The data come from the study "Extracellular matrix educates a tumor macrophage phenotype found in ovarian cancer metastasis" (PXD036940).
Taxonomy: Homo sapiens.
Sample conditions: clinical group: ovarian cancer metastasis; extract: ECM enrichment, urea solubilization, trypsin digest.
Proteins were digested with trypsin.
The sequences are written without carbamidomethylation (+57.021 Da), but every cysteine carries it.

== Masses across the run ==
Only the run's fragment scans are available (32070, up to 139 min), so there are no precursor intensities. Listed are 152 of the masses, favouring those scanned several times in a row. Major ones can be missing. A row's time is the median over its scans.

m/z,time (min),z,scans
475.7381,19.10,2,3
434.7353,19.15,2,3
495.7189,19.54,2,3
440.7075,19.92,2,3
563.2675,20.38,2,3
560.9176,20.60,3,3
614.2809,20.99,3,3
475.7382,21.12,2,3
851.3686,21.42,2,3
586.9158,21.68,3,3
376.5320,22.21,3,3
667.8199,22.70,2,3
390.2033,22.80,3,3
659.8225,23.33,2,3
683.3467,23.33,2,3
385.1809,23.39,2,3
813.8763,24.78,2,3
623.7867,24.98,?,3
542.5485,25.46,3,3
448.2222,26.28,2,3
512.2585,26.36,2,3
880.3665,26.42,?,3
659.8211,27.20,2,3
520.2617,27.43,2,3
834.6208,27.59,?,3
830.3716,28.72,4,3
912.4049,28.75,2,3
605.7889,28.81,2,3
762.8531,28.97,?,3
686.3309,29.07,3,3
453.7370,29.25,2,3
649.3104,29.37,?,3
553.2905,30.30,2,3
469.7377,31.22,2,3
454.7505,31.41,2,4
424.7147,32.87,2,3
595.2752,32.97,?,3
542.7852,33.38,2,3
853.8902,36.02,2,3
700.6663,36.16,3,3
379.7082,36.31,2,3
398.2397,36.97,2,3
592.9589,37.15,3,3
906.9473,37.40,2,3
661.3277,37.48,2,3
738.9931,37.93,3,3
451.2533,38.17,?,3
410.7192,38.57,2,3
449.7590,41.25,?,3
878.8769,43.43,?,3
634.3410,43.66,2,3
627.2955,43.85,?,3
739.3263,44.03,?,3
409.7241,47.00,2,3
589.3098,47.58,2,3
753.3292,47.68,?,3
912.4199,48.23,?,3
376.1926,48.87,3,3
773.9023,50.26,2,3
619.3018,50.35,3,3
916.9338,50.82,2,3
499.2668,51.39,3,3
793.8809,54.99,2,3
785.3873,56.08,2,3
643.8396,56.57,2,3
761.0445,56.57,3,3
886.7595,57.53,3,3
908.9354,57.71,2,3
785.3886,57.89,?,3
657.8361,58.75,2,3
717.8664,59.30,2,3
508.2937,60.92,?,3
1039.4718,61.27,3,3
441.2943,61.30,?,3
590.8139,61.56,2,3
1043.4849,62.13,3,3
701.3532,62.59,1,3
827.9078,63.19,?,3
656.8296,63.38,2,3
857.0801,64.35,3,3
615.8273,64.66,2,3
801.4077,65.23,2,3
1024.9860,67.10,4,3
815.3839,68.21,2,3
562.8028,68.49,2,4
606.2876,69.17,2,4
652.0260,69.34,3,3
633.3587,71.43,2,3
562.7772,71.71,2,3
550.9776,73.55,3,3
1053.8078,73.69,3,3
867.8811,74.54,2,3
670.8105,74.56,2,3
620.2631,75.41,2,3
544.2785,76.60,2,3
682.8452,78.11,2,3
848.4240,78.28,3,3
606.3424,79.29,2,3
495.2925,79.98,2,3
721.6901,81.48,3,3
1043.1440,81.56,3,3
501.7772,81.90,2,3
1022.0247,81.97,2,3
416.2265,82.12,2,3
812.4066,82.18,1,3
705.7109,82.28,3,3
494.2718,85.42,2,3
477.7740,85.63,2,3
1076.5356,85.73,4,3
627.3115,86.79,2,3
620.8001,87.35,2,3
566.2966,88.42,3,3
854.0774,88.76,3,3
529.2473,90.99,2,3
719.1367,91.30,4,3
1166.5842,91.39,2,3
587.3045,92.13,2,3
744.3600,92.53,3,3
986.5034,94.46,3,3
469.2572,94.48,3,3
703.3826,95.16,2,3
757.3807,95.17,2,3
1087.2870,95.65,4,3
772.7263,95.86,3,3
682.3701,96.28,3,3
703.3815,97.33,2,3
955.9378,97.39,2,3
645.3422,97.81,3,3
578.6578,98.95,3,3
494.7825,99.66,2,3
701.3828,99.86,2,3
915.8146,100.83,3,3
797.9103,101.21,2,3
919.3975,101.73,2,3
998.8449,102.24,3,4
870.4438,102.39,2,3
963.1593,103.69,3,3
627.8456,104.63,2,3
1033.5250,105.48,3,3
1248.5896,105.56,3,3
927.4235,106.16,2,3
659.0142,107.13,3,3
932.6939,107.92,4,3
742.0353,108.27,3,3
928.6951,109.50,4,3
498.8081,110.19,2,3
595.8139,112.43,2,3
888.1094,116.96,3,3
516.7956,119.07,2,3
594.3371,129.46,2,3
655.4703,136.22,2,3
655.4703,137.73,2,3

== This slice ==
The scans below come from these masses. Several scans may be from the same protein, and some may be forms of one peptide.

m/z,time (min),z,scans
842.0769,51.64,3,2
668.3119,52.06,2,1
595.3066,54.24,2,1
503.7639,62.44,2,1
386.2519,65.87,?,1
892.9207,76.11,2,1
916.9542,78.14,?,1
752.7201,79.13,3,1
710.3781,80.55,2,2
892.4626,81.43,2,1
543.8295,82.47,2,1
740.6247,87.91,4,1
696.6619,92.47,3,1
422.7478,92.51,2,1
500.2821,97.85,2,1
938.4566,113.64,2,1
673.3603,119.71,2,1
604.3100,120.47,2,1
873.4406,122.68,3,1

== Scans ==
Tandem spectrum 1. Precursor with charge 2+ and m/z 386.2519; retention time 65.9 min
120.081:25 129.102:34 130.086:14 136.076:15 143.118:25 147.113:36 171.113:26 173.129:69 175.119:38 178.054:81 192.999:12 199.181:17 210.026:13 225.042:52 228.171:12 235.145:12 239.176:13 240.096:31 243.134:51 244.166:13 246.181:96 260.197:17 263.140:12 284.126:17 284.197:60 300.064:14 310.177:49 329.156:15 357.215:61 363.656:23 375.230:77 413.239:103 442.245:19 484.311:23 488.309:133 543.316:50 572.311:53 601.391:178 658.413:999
Ion assignments: 147.11 [y1 +K]; 246.18 [y2 +V]; 488.31 [y4 +LE]; 601.39 [y5 +L]; 658.41 [y6 +G]; 171.11 [b2 +LG]; 284.20 [b3 +L]; 129.10 [y1-H2O]; 130.09 [y1-NH3]; 228.17 [y2-H2O]; 357.22 [y3-H2O]; 143.12 [a2]; 243.13 [int(LE)]; 413.24 [int(GLLE)]
Match: LGLLEVK
Certainty: confident, 99%
Close rivals: n/a

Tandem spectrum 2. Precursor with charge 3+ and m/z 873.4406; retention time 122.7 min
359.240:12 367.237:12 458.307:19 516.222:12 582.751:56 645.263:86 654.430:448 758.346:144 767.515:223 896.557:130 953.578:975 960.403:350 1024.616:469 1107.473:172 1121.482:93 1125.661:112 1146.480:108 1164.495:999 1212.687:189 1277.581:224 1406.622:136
Ion assignments: 359.24 [y3 +AIR]; 458.31 [y4 +V]; 654.43 [y6 +PV]; 767.52 [y7 +I]; 896.56 [y8 +E]; 953.58 [y9 +G]; 1024.62 [y10 +A]; 1125.66 [y11 +T]; 1212.69 [y12 +S]; 516.22 [b4]; 645.26 [b5 +E]; 758.35 [b6 +L]; 960.40 [b8 +SD]; 1107.47 [b9 +F]; 1164.50 [b10 +G]; 582.75 [b10++]; 1277.58 [b11 +L]; 1406.62 [b12 +E]; 1146.48 [b10-H2O]; 367.24 [int(PVVA)]
Match: (carb)-TFSHELSDFGLESTAGEIPVVAIR
Certainty: probable, 85%
Close rivals: n/a

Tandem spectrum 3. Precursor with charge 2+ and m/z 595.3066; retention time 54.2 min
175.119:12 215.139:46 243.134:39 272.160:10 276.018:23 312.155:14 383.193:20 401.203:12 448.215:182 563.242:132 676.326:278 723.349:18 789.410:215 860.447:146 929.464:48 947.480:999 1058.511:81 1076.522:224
Ion assignments: 175.12 [y1 +R]; 448.22 [y4 +GSE]; 563.24 [y5 +D]; 676.33 [y6 +L]; 789.41 [y7 +L]; 860.45 [y8 +A]; 947.48 [y9 +S]; 1076.52 [y10 +E]; 243.13 [b2 +IE]; 401.20 [b4 +SA]; 929.46 [y9-H2O]; 1058.51 [y10-H2O]; 312.16 [b3-H2O]; 383.19 [b4-H2O]; 215.14 [a2]; 272.16 [int(SAL)]
Match: IESALLDGSER
Certainty: confident, 99%
Close rivals: n/a

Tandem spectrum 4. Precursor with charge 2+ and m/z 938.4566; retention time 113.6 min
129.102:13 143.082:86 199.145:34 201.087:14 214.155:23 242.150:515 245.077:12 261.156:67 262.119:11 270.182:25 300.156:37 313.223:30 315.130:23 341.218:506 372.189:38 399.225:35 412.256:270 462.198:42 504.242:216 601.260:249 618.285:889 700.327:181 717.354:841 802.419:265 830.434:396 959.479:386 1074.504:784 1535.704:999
Ion assignments: 261.16 [y2 +NK]; 504.24 [y4 +NE]; 618.29 [y5 +N]; 717.35 [y6 +V]; 830.43 [y7 +I]; 959.48 [y8 +E]; 1074.50 [y9 +D]; 1535.70 [y13]; 143.08 [b1 +(carb)-V]; 242.15 [b2 +V]; 341.22 [b3 +V]; 412.26 [b4 +A]; 129.10 [y1-H2O]; 372.19 [y3-H2O]; 601.26 [y5-NH3]; 700.33 [y6-NH3]; 214.16 [a2]; 313.22 [a3]; 199.15 [int(VV)]; 201.09 [int(AE)]; 245.08 [int(DE)]; 262.12 [int(NF)]; 270.18 [int(VVA)]; 300.16 [int(VAE)]; 315.13 [int(AEN)]; 399.23 [int(VVAE)]; 462.20 [int(AENF)]
Match: (carb)-VVVAENFDEIVNNENK
Certainty: probable, 90%
Close rivals: n/a

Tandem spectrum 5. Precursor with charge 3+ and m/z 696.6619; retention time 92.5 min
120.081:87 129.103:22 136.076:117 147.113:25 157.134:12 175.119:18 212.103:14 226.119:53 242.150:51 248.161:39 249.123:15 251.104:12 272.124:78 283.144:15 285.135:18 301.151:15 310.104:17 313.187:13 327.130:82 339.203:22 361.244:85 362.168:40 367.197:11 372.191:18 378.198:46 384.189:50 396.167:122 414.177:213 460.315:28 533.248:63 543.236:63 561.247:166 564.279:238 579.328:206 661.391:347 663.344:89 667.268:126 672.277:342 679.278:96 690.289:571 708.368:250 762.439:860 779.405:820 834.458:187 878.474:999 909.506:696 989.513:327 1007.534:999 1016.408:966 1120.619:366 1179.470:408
Ion assignments: 147.11 [y1 +K]; 248.16 [y2 +T]; 361.24 [y3 +L]; 460.32 [y4 +V]; 661.39 [y6 +NS]; 762.44 [y7 +T]; 909.51 [y8 +F]; 414.18 [b3 +EFH]; 561.25 [b4 +F]; 690.29 [b5 +E]; 1016.41 [b8 +PND]; 1179.47 [b9 +Y]; 129.10 [y1-H2O]; 396.17 [b3-H2O]; 543.24 [b4-H2O]; 272.12 [b4-H2O++]; 672.28 [b5-H2O]; 249.12 [a2]; 533.25 [a4]; 212.10 [int(PN)]; 285.14 [int(FH)]; 301.15 [int(NSV)]; 327.13 [int(PND)]; 120.08 [Imm-F]; 136.08 [Imm-Y]
Match: EFHFEPNDYFTNSVLTK
Certainty: confident, 99%
Close rivals: n/a

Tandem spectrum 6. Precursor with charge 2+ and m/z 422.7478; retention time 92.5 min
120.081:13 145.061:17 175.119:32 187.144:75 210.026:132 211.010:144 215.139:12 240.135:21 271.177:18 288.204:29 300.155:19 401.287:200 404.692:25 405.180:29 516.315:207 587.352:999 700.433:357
Ion assignments: 175.12 [y1 +R]; 288.20 [y2 +L]; 587.35 [y5 +EIG]; 700.43 [y6 +L]; 145.06 [b2 +GS]; 271.18 [y2-NH3]; 240.14 [b3-H2O]; 300.16 [int(EIG)]
Match: GSLEIGLR
Certainty: possible, 55%
Close rivals: SGLLGELR - unlikely, 20%
The evidence is split between these peptides.

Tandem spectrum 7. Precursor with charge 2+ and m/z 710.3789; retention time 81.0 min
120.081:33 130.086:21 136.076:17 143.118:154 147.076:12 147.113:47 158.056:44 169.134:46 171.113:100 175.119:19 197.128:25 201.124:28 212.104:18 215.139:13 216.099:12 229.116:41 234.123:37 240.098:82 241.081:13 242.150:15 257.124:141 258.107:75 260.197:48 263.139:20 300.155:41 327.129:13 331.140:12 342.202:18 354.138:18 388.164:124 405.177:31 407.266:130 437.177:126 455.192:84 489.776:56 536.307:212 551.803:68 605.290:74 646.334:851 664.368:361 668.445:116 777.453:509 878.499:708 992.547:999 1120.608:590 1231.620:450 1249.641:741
Ion assignments: 147.11 [y1 +K]; 260.20 [y2 +L]; 407.27 [y3 +F]; 536.31 [y4 +E]; 664.37 [y5 +Q]; 777.45 [y6 +L]; 878.50 [y7 +T]; 992.55 [y8 +N]; 1120.61 [y9 +Q]; 1249.64 [y10 +E]; 171.11 [b2 +AV]; 300.16 [b3 +E]; 130.09 [y1-NH3]; 551.80 [y9-H2O++]; 1231.62 [y10-H2O]; 143.12 [a2]; 197.13 [int(TL-H2O)]; 215.14 [int(TL)]; 216.10 [int(NT)]; 240.10 [int(EQ-H2O)]; 242.15 [int(LQ)]; 258.11 [int(EQ)]; 405.18 [int(QEF)]; 120.08 [Imm-F]
Match: AVEQNTLQEFLK
Certainty: confident, 99%
Close rivals: n/a

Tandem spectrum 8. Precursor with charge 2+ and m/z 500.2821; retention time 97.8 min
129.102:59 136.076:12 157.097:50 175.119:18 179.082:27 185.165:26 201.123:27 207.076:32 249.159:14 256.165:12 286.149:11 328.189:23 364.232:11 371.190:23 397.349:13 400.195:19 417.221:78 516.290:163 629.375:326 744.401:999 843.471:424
Ion assignments: 175.12 [y1 +R]; 417.22 [y3 +NQ]; 516.29 [y4 +V]; 629.38 [y5 +L]; 744.40 [y6 +D]; 843.47 [y7 +V]; 157.10 [b1 +(carb)-L]; 256.17 [b2 +V]; 371.19 [b3 +D]; 286.15 [y2-NH3]; 400.20 [y3-NH3]; 129.10 [a1]; 328.19 [int(VDL)]
Match: (carb)-LVDLVNQR
Certainty: probable, 85%
Close rivals: n/a

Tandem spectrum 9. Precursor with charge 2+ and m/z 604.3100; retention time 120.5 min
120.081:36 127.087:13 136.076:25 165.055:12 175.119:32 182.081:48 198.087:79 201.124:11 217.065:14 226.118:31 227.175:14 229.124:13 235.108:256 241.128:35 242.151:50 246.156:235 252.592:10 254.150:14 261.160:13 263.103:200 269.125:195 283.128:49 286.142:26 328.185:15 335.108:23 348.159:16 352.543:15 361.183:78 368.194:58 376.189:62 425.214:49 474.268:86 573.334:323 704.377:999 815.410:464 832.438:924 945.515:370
Ion assignments: 175.12 [y1 +R]; 246.16 [y2 +A]; 361.18 [y3 +D]; 474.27 [y4 +L]; 573.33 [y5 +V]; 704.38 [y6 +M]; 832.44 [y7 +Q]; 945.52 [y8 +L]; 263.10 [b2 +DF]; 376.19 [b3 +L]; 815.41 [y7-NH3]; 235.11 [a2]; 242.15 [int(LQ)]; 261.16 [int(FL)]; 328.19 [int(VLD)]; 120.08 [Imm-F]
Match: DFLQMVLDAR
Certainty: confident, 99%
Close rivals: n/a

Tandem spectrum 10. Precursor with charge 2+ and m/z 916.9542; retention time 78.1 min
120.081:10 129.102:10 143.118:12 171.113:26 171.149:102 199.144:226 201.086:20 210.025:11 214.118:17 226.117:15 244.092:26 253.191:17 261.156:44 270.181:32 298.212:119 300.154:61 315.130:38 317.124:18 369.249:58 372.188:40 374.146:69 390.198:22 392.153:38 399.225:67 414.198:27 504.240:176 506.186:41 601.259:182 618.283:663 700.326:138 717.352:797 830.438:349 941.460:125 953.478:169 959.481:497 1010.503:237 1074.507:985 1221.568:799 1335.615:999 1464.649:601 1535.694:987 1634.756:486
Against scan 4, the neutral mass is about 43.00 Da lighter. Recurring here: that scan's y2, y4, y5, y6, y7, y8, y9 and y13. Shifted by that mass: scan 4's b2 to 199.14, b3 to 298.21, b4 to 369.25.
Ion assignments: 261.16 [y2 +NK]; 390.20 [y3 +E]; 504.24 [y4 +N]; 618.28 [y5 +N]; 717.35 [y6 +V]; 830.44 [y7 +I]; 959.48 [y8 +E]; 1074.51 [y9 +D]; 1221.57 [y10 +F]; 1335.62 [y11 +N]; 1464.65 [y12 +E]; 1535.69 [y13 +A]; 1634.76 [y14 +V]; 199.14 [b2 +VV]; 298.21 [b3 +V]; 369.25 [b4 +A]; 129.10 [y1-H2O]; 372.19 [y3-H2O]; 601.26 [y5-NH3]; 700.33 [y6-NH3]; 941.46 [y8-H2O]; 171.15 [a2]; 143.12 [int(VA-CO)]; 171.11 [int(VA)]; 201.09 [int(AE)]; 214.12 [int(VN)]; 244.09 [int(EN)]; 270.18 [int(VVA)]; 300.15 [int(VAE)]; 315.13 [int(AEN)]; 399.23 [int(VVAE)]; 414.20 [int(VAEN)]; 506.19 [int(ENFD)]; 120.08 [Imm-F]
Match: VVVAENFDEIVNNENK
Certainty: confident, 99%
Close rivals: n/a

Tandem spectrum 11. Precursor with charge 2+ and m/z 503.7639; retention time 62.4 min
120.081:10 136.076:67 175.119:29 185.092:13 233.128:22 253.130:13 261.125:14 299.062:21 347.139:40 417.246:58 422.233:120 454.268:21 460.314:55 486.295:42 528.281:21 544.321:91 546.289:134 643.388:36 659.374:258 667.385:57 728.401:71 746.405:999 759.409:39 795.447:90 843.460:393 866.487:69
Ion assignments: 175.12 [y1 +R]; 417.25 [y3 +LE]; 546.29 [y4 +E]; 659.37 [y5 +L]; 746.41 [y6 +S]; 843.46 [y7 +P]; 422.23 [y7++]; 261.13 [b2 +YP]; 528.28 [y4-H2O]; 728.40 [y6-H2O]; 233.13 [a2]; 185.09 [int(PS)]; 136.08 [Imm-Y]
Match: YPSLELER
Certainty: confident, 99%
Close rivals: n/a

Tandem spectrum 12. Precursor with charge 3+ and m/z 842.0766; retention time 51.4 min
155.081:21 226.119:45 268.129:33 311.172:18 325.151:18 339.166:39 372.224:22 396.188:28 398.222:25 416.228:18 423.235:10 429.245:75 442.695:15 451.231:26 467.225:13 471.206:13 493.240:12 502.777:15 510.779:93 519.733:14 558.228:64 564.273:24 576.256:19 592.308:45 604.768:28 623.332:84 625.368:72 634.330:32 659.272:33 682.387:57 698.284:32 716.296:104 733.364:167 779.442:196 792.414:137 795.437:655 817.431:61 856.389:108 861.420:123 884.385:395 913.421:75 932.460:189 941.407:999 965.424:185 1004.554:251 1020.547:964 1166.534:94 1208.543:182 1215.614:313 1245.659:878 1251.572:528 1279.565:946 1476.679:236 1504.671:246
Ion assignments: no ion series assigned
Match: no peptide assigned

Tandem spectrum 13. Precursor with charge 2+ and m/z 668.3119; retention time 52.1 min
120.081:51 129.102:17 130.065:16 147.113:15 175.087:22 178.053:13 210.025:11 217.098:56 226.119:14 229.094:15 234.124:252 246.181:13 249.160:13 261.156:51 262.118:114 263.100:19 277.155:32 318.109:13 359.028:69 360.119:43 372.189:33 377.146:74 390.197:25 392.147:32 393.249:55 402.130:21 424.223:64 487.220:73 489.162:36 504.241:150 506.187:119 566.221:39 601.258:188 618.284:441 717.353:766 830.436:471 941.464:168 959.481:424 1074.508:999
Compared with scan 10, this peptide measures about 497.28 Da lighter. The peaks in common include that scan's y2, y3, y4, y5, y6, y7, y8 and y9.
Ion assignments: 147.11 [y1 +K]; 261.16 [y2 +N]; 390.20 [y3 +E]; 504.24 [y4 +N]; 618.28 [y5 +N]; 717.35 [y6 +V]; 830.44 [y7 +I]; 959.48 [y8 +E]; 1074.51 [y9 +D]; 262.12 [b2 +NF]; 377.15 [b3 +D]; 506.19 [b4 +E]; 129.10 [y1-H2O]; 372.19 [y3-H2O]; 487.22 [y4-NH3]; 941.46 [y8-H2O]; 360.12 [b3-NH3]; 489.16 [b4-NH3]; 601.26 [b5-H2O]; 234.12 [a2]; 229.09 [int(NN)]; 392.15 [int(FDE)]; 120.08 [Imm-F]
Match: NFDEIVNNENK
Certainty: confident, 99%
Close rivals: n/a

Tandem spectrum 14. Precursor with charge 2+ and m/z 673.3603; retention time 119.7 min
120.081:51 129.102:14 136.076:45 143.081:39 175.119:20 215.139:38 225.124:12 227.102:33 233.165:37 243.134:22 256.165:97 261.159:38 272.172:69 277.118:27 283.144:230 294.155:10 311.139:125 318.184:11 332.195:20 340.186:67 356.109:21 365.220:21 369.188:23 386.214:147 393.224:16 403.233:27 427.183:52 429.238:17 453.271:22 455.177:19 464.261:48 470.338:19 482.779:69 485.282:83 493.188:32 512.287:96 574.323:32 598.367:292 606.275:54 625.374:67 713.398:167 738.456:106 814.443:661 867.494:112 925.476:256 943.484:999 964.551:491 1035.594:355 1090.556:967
Ion assignments: 175.12 [y1 +R]; 272.17 [y2 +P]; 386.21 [y3 +N]; 485.28 [y4 +V]; 598.37 [y5 +L]; 713.40 [y6 +D]; 814.44 [y7 +T]; 943.48 [y8 +E]; 1090.56 [y9 +F]; 143.08 [b1 +(carb)-V]; 256.17 [b2 +L]; 403.23 [b3 +F]; 369.19 [y3-NH3]; 925.48 [y8-H2O]; 233.17 [int(LF-CO)]; 261.16 [int(LF)]; 277.12 [int(FE)]; 429.24 [int(TDLV)]; 120.08 [Imm-F]
Match: (carb)-VLFETDLVNPR
Certainty: probable, 85%
Close rivals: n/a

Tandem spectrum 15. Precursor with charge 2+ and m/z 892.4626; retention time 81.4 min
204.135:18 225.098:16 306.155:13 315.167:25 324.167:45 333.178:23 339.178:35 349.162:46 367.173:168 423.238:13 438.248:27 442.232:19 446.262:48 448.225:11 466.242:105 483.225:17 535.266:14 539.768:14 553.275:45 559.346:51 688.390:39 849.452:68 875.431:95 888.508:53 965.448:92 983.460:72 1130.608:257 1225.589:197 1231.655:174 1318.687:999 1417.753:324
Ion assignments: 204.14 [y2 +GK]; 333.18 [y3 +E]; 446.26 [y4 +L]; 559.35 [y5 +L]; 688.39 [y6 +E]; 888.51 [y8 +SL]; 1130.61 [y12]; 1231.66 [y13 +T]; 1318.69 [y14 +S]; 1417.75 [y15 +V]; 367.17 [b3 +(carb)-VSH]; 466.24 [b4 +V]; 553.28 [b5 +S]; 983.46 [b11]; 1225.59 [b13 +LE]; 315.17 [y3-H2O]; 349.16 [b3-H2O]; 535.27 [b5-H2O]; 965.45 [b11-H2O]; 483.23 [b11-H2O++]; 539.77 [b12-H2O++]; 339.18 [a3]; 438.25 [a4]; 225.10 [int(SH)]; 306.16 [int(SHV-H2O)]; 324.17 [int(SHV)]
Match: (carb)-VSHVSTGGGASLELLEGK
Certainty: probable, 85%
Close rivals: n/a

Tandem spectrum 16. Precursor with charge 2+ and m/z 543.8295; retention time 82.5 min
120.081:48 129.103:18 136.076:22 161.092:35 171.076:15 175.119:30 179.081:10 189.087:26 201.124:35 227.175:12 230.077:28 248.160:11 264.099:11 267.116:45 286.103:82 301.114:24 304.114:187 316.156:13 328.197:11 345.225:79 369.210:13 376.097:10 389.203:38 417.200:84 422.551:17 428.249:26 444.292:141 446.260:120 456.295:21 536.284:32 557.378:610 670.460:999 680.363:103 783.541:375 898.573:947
Ion assignments: 175.12 [y1 +R]; 345.23 [y3 +GL]; 444.29 [y4 +V]; 557.38 [y5 +L]; 670.46 [y6 +I]; 783.54 [y7 +I]; 898.57 [y8 +D]; 189.09 [b2 +TS]; 304.11 [b3 +D]; 417.20 [b4 +I]; 328.20 [y3-NH3]; 171.08 [b2-H2O]; 286.10 [b3-H2O]; 161.09 [a2]; 389.20 [a4]; 227.18 [int(II)]
Match: TSDIILVGLR
Certainty: confident, 99%
Close rivals: n/a

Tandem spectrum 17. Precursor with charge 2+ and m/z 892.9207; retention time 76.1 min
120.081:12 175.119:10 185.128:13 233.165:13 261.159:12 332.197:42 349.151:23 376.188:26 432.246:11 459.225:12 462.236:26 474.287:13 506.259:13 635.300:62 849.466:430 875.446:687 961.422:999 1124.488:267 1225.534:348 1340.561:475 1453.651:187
Ion assignments: 175.12 [y1 +R]; 506.26 [y4 +TTE]; 635.30 [y5 +E]; 961.42 [y8 +PND]; 1124.49 [y9 +Y]; 1225.53 [y10 +T]; 1340.56 [y11 +D]; 1453.65 [y12 +L]; 185.13 [b2 +AI]; 332.20 [b3 +F]; 233.17 [int(IF-CO)]; 261.16 [int(IF)]; 376.19 [int(FLD)]; 120.08 [Imm-F]
Match: AIFLDTYPNDETTER
Certainty: confident, 99%
Close rivals: n/a

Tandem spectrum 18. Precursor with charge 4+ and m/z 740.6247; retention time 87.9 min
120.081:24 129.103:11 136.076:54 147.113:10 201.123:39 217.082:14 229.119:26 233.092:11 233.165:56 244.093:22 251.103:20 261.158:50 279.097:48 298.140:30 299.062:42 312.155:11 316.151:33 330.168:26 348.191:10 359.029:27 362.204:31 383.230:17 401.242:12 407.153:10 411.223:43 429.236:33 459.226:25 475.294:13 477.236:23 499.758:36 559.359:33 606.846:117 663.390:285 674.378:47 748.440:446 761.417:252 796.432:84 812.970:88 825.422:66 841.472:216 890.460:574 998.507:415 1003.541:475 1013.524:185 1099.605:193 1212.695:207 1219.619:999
Ion assignments: 147.11 [y1 +K]; 261.16 [y2 +N]; 362.20 [y3 +T]; 475.29 [y4 +L]; 796.43 [y7 +PSH]; 1099.61 [y9 +FR]; 1212.70 [y10 +L]; 606.85 [y10++]; 663.39 [y11++ +I]; 748.44 [y13++ +GI]; 812.97 [y14++ +E]; 841.47 [y15++ +G]; 1013.52 [y18++ +DDN]; 229.12 [b2 +VE]; 316.15 [b3 +S]; 429.24 [b4 +L]; 129.10 [y1-H2O]; 298.14 [b3-H2O]; 411.22 [b4-H2O]; 201.12 [a2]; 401.24 [a4]; 217.08 [int(ES)]; 244.09 [int(NE)]; 251.10 [int(YD-CO)]; 279.10 [int(YD)]; 312.16 [int(ESL-H2O)]; 330.17 [int(ESL)]; 120.08 [Imm-F]; 136.08 [Imm-Y]
Match: VESLVNEYDDNGEGIILFRPSHLTNK
Certainty: confident, 99%
Close rivals: n/a

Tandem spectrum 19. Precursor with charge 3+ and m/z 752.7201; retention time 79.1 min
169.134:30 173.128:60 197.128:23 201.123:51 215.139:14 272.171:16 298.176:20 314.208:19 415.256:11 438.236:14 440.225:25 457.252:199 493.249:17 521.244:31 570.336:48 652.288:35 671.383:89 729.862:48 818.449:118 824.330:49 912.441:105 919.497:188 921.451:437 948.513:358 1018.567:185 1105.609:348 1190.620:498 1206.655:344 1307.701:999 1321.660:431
Ion assignments: 457.25 [y4]; 570.34 [y5 +I]; 671.38 [y6 +T]; 818.45 [y7 +F]; 919.50 [y8 +T]; 1018.57 [y9 +V]; 1190.62 [y11 +GN(deam)]; 1321.66 [y12 +M]; 729.86 [y13++ +H]; 921.45 [y17++]; 201.12 [b2 +TV]; 314.21 [b3 +L]; 415.26 [b4 +T]; 440.23 [y4-NH3]; 912.44 [y17-H2O++]; 173.13 [a2]; 197.13 [int(LT-H2O)]; 215.14 [int(LT)]; 521.24 [int(PATNH)]; 652.29 [int(PATNHM)]
Match: TVLTPATNHMGN(deam)VTFTIPANR
Certainty: confident, 98%
Close rivals: n/a

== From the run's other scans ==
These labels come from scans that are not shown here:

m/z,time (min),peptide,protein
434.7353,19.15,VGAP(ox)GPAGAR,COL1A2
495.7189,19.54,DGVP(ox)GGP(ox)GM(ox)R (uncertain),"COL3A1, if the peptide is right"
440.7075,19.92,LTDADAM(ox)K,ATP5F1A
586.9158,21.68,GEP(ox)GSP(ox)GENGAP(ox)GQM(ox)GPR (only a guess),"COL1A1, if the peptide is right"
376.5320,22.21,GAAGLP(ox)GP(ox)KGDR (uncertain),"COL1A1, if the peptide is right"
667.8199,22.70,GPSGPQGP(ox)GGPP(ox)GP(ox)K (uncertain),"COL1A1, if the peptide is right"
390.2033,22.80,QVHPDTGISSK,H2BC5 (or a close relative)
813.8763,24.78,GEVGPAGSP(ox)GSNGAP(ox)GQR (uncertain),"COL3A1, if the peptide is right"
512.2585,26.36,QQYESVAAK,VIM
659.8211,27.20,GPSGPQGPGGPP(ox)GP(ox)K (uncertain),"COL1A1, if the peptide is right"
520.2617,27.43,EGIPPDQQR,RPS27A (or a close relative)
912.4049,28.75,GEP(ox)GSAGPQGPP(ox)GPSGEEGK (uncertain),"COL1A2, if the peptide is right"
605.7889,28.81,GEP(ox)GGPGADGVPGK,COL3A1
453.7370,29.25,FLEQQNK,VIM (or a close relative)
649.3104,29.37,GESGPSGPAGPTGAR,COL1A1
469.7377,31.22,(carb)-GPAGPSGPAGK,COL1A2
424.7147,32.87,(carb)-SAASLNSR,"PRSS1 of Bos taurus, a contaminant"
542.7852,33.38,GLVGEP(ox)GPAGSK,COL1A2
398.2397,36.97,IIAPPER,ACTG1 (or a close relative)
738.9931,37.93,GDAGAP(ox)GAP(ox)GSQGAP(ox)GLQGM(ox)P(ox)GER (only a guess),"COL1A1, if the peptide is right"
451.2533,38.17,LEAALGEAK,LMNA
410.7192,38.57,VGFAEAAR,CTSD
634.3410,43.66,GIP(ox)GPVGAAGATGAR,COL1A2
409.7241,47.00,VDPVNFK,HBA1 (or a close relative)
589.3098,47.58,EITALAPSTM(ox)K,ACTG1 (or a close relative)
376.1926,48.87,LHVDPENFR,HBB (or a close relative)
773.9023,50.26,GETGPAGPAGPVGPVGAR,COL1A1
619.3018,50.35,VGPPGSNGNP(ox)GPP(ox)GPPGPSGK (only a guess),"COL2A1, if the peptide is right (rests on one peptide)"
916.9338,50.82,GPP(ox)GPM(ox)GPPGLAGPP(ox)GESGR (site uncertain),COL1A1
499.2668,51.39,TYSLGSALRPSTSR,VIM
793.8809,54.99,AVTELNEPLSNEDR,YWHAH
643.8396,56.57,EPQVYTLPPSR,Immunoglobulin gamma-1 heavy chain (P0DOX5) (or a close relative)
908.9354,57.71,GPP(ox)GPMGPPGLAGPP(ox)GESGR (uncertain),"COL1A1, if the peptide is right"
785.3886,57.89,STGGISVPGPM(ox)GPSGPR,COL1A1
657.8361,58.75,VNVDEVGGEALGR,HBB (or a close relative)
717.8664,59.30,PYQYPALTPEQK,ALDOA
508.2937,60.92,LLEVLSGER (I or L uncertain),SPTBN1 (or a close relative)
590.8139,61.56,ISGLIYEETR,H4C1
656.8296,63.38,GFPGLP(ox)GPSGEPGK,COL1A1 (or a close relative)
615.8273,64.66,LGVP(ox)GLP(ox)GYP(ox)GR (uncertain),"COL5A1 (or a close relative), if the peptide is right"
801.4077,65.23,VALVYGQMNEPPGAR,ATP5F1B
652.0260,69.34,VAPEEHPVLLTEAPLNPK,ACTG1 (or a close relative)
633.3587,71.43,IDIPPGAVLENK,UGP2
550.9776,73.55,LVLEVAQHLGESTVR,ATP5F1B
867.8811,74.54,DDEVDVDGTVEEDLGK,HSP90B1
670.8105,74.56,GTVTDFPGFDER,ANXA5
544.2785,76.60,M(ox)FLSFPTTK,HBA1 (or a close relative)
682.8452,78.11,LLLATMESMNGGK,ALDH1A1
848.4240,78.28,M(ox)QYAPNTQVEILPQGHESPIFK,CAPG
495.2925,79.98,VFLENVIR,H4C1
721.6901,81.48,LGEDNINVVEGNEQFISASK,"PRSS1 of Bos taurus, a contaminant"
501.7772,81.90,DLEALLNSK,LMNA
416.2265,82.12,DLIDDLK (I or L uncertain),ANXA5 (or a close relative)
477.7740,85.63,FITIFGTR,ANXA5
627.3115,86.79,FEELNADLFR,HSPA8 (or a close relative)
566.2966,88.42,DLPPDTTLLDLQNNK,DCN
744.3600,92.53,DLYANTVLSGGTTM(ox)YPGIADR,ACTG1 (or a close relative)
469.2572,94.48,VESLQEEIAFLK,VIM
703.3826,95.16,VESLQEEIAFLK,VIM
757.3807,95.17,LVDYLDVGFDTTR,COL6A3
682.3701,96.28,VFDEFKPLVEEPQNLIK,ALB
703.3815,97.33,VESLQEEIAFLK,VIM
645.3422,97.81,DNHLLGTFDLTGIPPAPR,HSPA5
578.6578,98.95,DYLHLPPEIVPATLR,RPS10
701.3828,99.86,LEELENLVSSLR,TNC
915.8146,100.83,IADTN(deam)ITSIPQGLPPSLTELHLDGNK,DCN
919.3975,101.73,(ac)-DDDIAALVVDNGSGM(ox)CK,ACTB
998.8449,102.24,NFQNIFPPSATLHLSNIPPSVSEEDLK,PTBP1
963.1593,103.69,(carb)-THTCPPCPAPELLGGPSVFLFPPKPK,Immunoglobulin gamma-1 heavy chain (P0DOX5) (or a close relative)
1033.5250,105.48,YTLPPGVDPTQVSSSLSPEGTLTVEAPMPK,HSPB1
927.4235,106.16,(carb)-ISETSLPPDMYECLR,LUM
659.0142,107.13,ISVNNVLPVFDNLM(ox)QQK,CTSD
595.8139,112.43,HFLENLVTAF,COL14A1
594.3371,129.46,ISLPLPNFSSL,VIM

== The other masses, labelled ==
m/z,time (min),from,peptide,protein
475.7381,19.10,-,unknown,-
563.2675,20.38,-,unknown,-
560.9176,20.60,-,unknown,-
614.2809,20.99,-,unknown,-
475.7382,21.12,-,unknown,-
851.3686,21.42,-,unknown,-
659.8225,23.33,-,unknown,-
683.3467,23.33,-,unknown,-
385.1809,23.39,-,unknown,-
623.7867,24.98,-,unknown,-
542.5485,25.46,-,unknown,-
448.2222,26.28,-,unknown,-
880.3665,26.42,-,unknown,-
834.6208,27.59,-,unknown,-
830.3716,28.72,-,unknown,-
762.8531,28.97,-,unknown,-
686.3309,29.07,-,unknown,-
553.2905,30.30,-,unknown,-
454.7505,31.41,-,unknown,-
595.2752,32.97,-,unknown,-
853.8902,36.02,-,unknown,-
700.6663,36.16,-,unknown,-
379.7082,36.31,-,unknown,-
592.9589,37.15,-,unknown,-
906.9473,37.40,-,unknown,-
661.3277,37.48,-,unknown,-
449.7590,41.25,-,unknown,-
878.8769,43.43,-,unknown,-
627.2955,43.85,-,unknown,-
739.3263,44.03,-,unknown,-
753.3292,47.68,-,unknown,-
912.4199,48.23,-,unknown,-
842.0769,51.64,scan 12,unknown,-
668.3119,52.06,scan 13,NFDEIVNNENK,PDIA3
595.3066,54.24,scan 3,IESALLDGSER,NID2
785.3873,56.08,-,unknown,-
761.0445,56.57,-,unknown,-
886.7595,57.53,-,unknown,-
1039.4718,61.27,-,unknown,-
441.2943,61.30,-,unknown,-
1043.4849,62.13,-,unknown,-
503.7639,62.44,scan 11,YPSLELER,HP1BP3
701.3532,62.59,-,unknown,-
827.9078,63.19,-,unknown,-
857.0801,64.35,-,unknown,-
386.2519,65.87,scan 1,LGLLEVK,TBXAS1
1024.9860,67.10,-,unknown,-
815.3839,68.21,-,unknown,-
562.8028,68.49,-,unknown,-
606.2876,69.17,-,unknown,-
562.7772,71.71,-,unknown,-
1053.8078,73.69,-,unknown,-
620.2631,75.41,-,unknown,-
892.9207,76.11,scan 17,AIFLDTYPNDETTER,LMAN2
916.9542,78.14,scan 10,VVVAENFDEIVNNENK,PDIA3
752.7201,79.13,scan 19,TVLTPATNHMGN(deam)VTFTIPANR,C3
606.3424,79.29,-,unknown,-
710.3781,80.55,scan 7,AVEQNTLQEFLK,SH3BGRL3
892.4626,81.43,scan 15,(carb)-VSHVSTGGGASLELLEGK,PGK1 (or a close relative)
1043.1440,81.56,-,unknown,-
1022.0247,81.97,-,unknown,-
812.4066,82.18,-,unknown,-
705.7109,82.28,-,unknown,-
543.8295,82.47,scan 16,TSDIILVGLR,EIF1AX (or a close relative)
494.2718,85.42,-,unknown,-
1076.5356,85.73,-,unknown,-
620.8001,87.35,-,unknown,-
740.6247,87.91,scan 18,VESLVNEYDDNGEGIILFRPSHLTNK,PDIA3
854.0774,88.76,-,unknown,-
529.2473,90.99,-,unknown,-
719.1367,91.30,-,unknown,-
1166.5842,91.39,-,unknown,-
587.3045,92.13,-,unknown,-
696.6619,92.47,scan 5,EFHFEPNDYFTNSVLTK,NAP1L4
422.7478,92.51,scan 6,GSLEIGLR (uncertain),-
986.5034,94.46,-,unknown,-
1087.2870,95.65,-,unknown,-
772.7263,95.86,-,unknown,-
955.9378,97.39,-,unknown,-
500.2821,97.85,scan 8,(carb)-LVDLVNQR,MICAL1
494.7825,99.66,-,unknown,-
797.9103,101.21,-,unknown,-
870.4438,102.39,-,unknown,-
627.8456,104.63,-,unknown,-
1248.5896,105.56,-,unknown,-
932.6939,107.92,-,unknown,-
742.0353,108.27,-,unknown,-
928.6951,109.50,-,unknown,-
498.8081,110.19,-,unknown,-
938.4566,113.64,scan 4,(carb)-VVVAENFDEIVNNENK,PDIA3
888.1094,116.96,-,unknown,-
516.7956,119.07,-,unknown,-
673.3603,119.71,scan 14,(carb)-VLFETDLVNPR,NID1
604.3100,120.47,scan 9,DFLQMVLDAR,TBXAS1
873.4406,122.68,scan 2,(carb)-TFSHELSDFGLESTAGEIPVVAIR,PDIA3
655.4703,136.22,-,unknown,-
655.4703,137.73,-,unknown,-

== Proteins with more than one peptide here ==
- Scans 1 and 9: 2 peptides of Thromboxane-A synthase (TBXAS1, P24557). These scans cover residues 277-286 and 484-490 of its 533 residues.
- Scans 2, 4, 10, 13 and 18: 4 peptides of Protein disulfide-isomerase A3 (PDIA3, P30101). These scans cover residues 189-214, 306-329 and 380-395 of its 505 residues.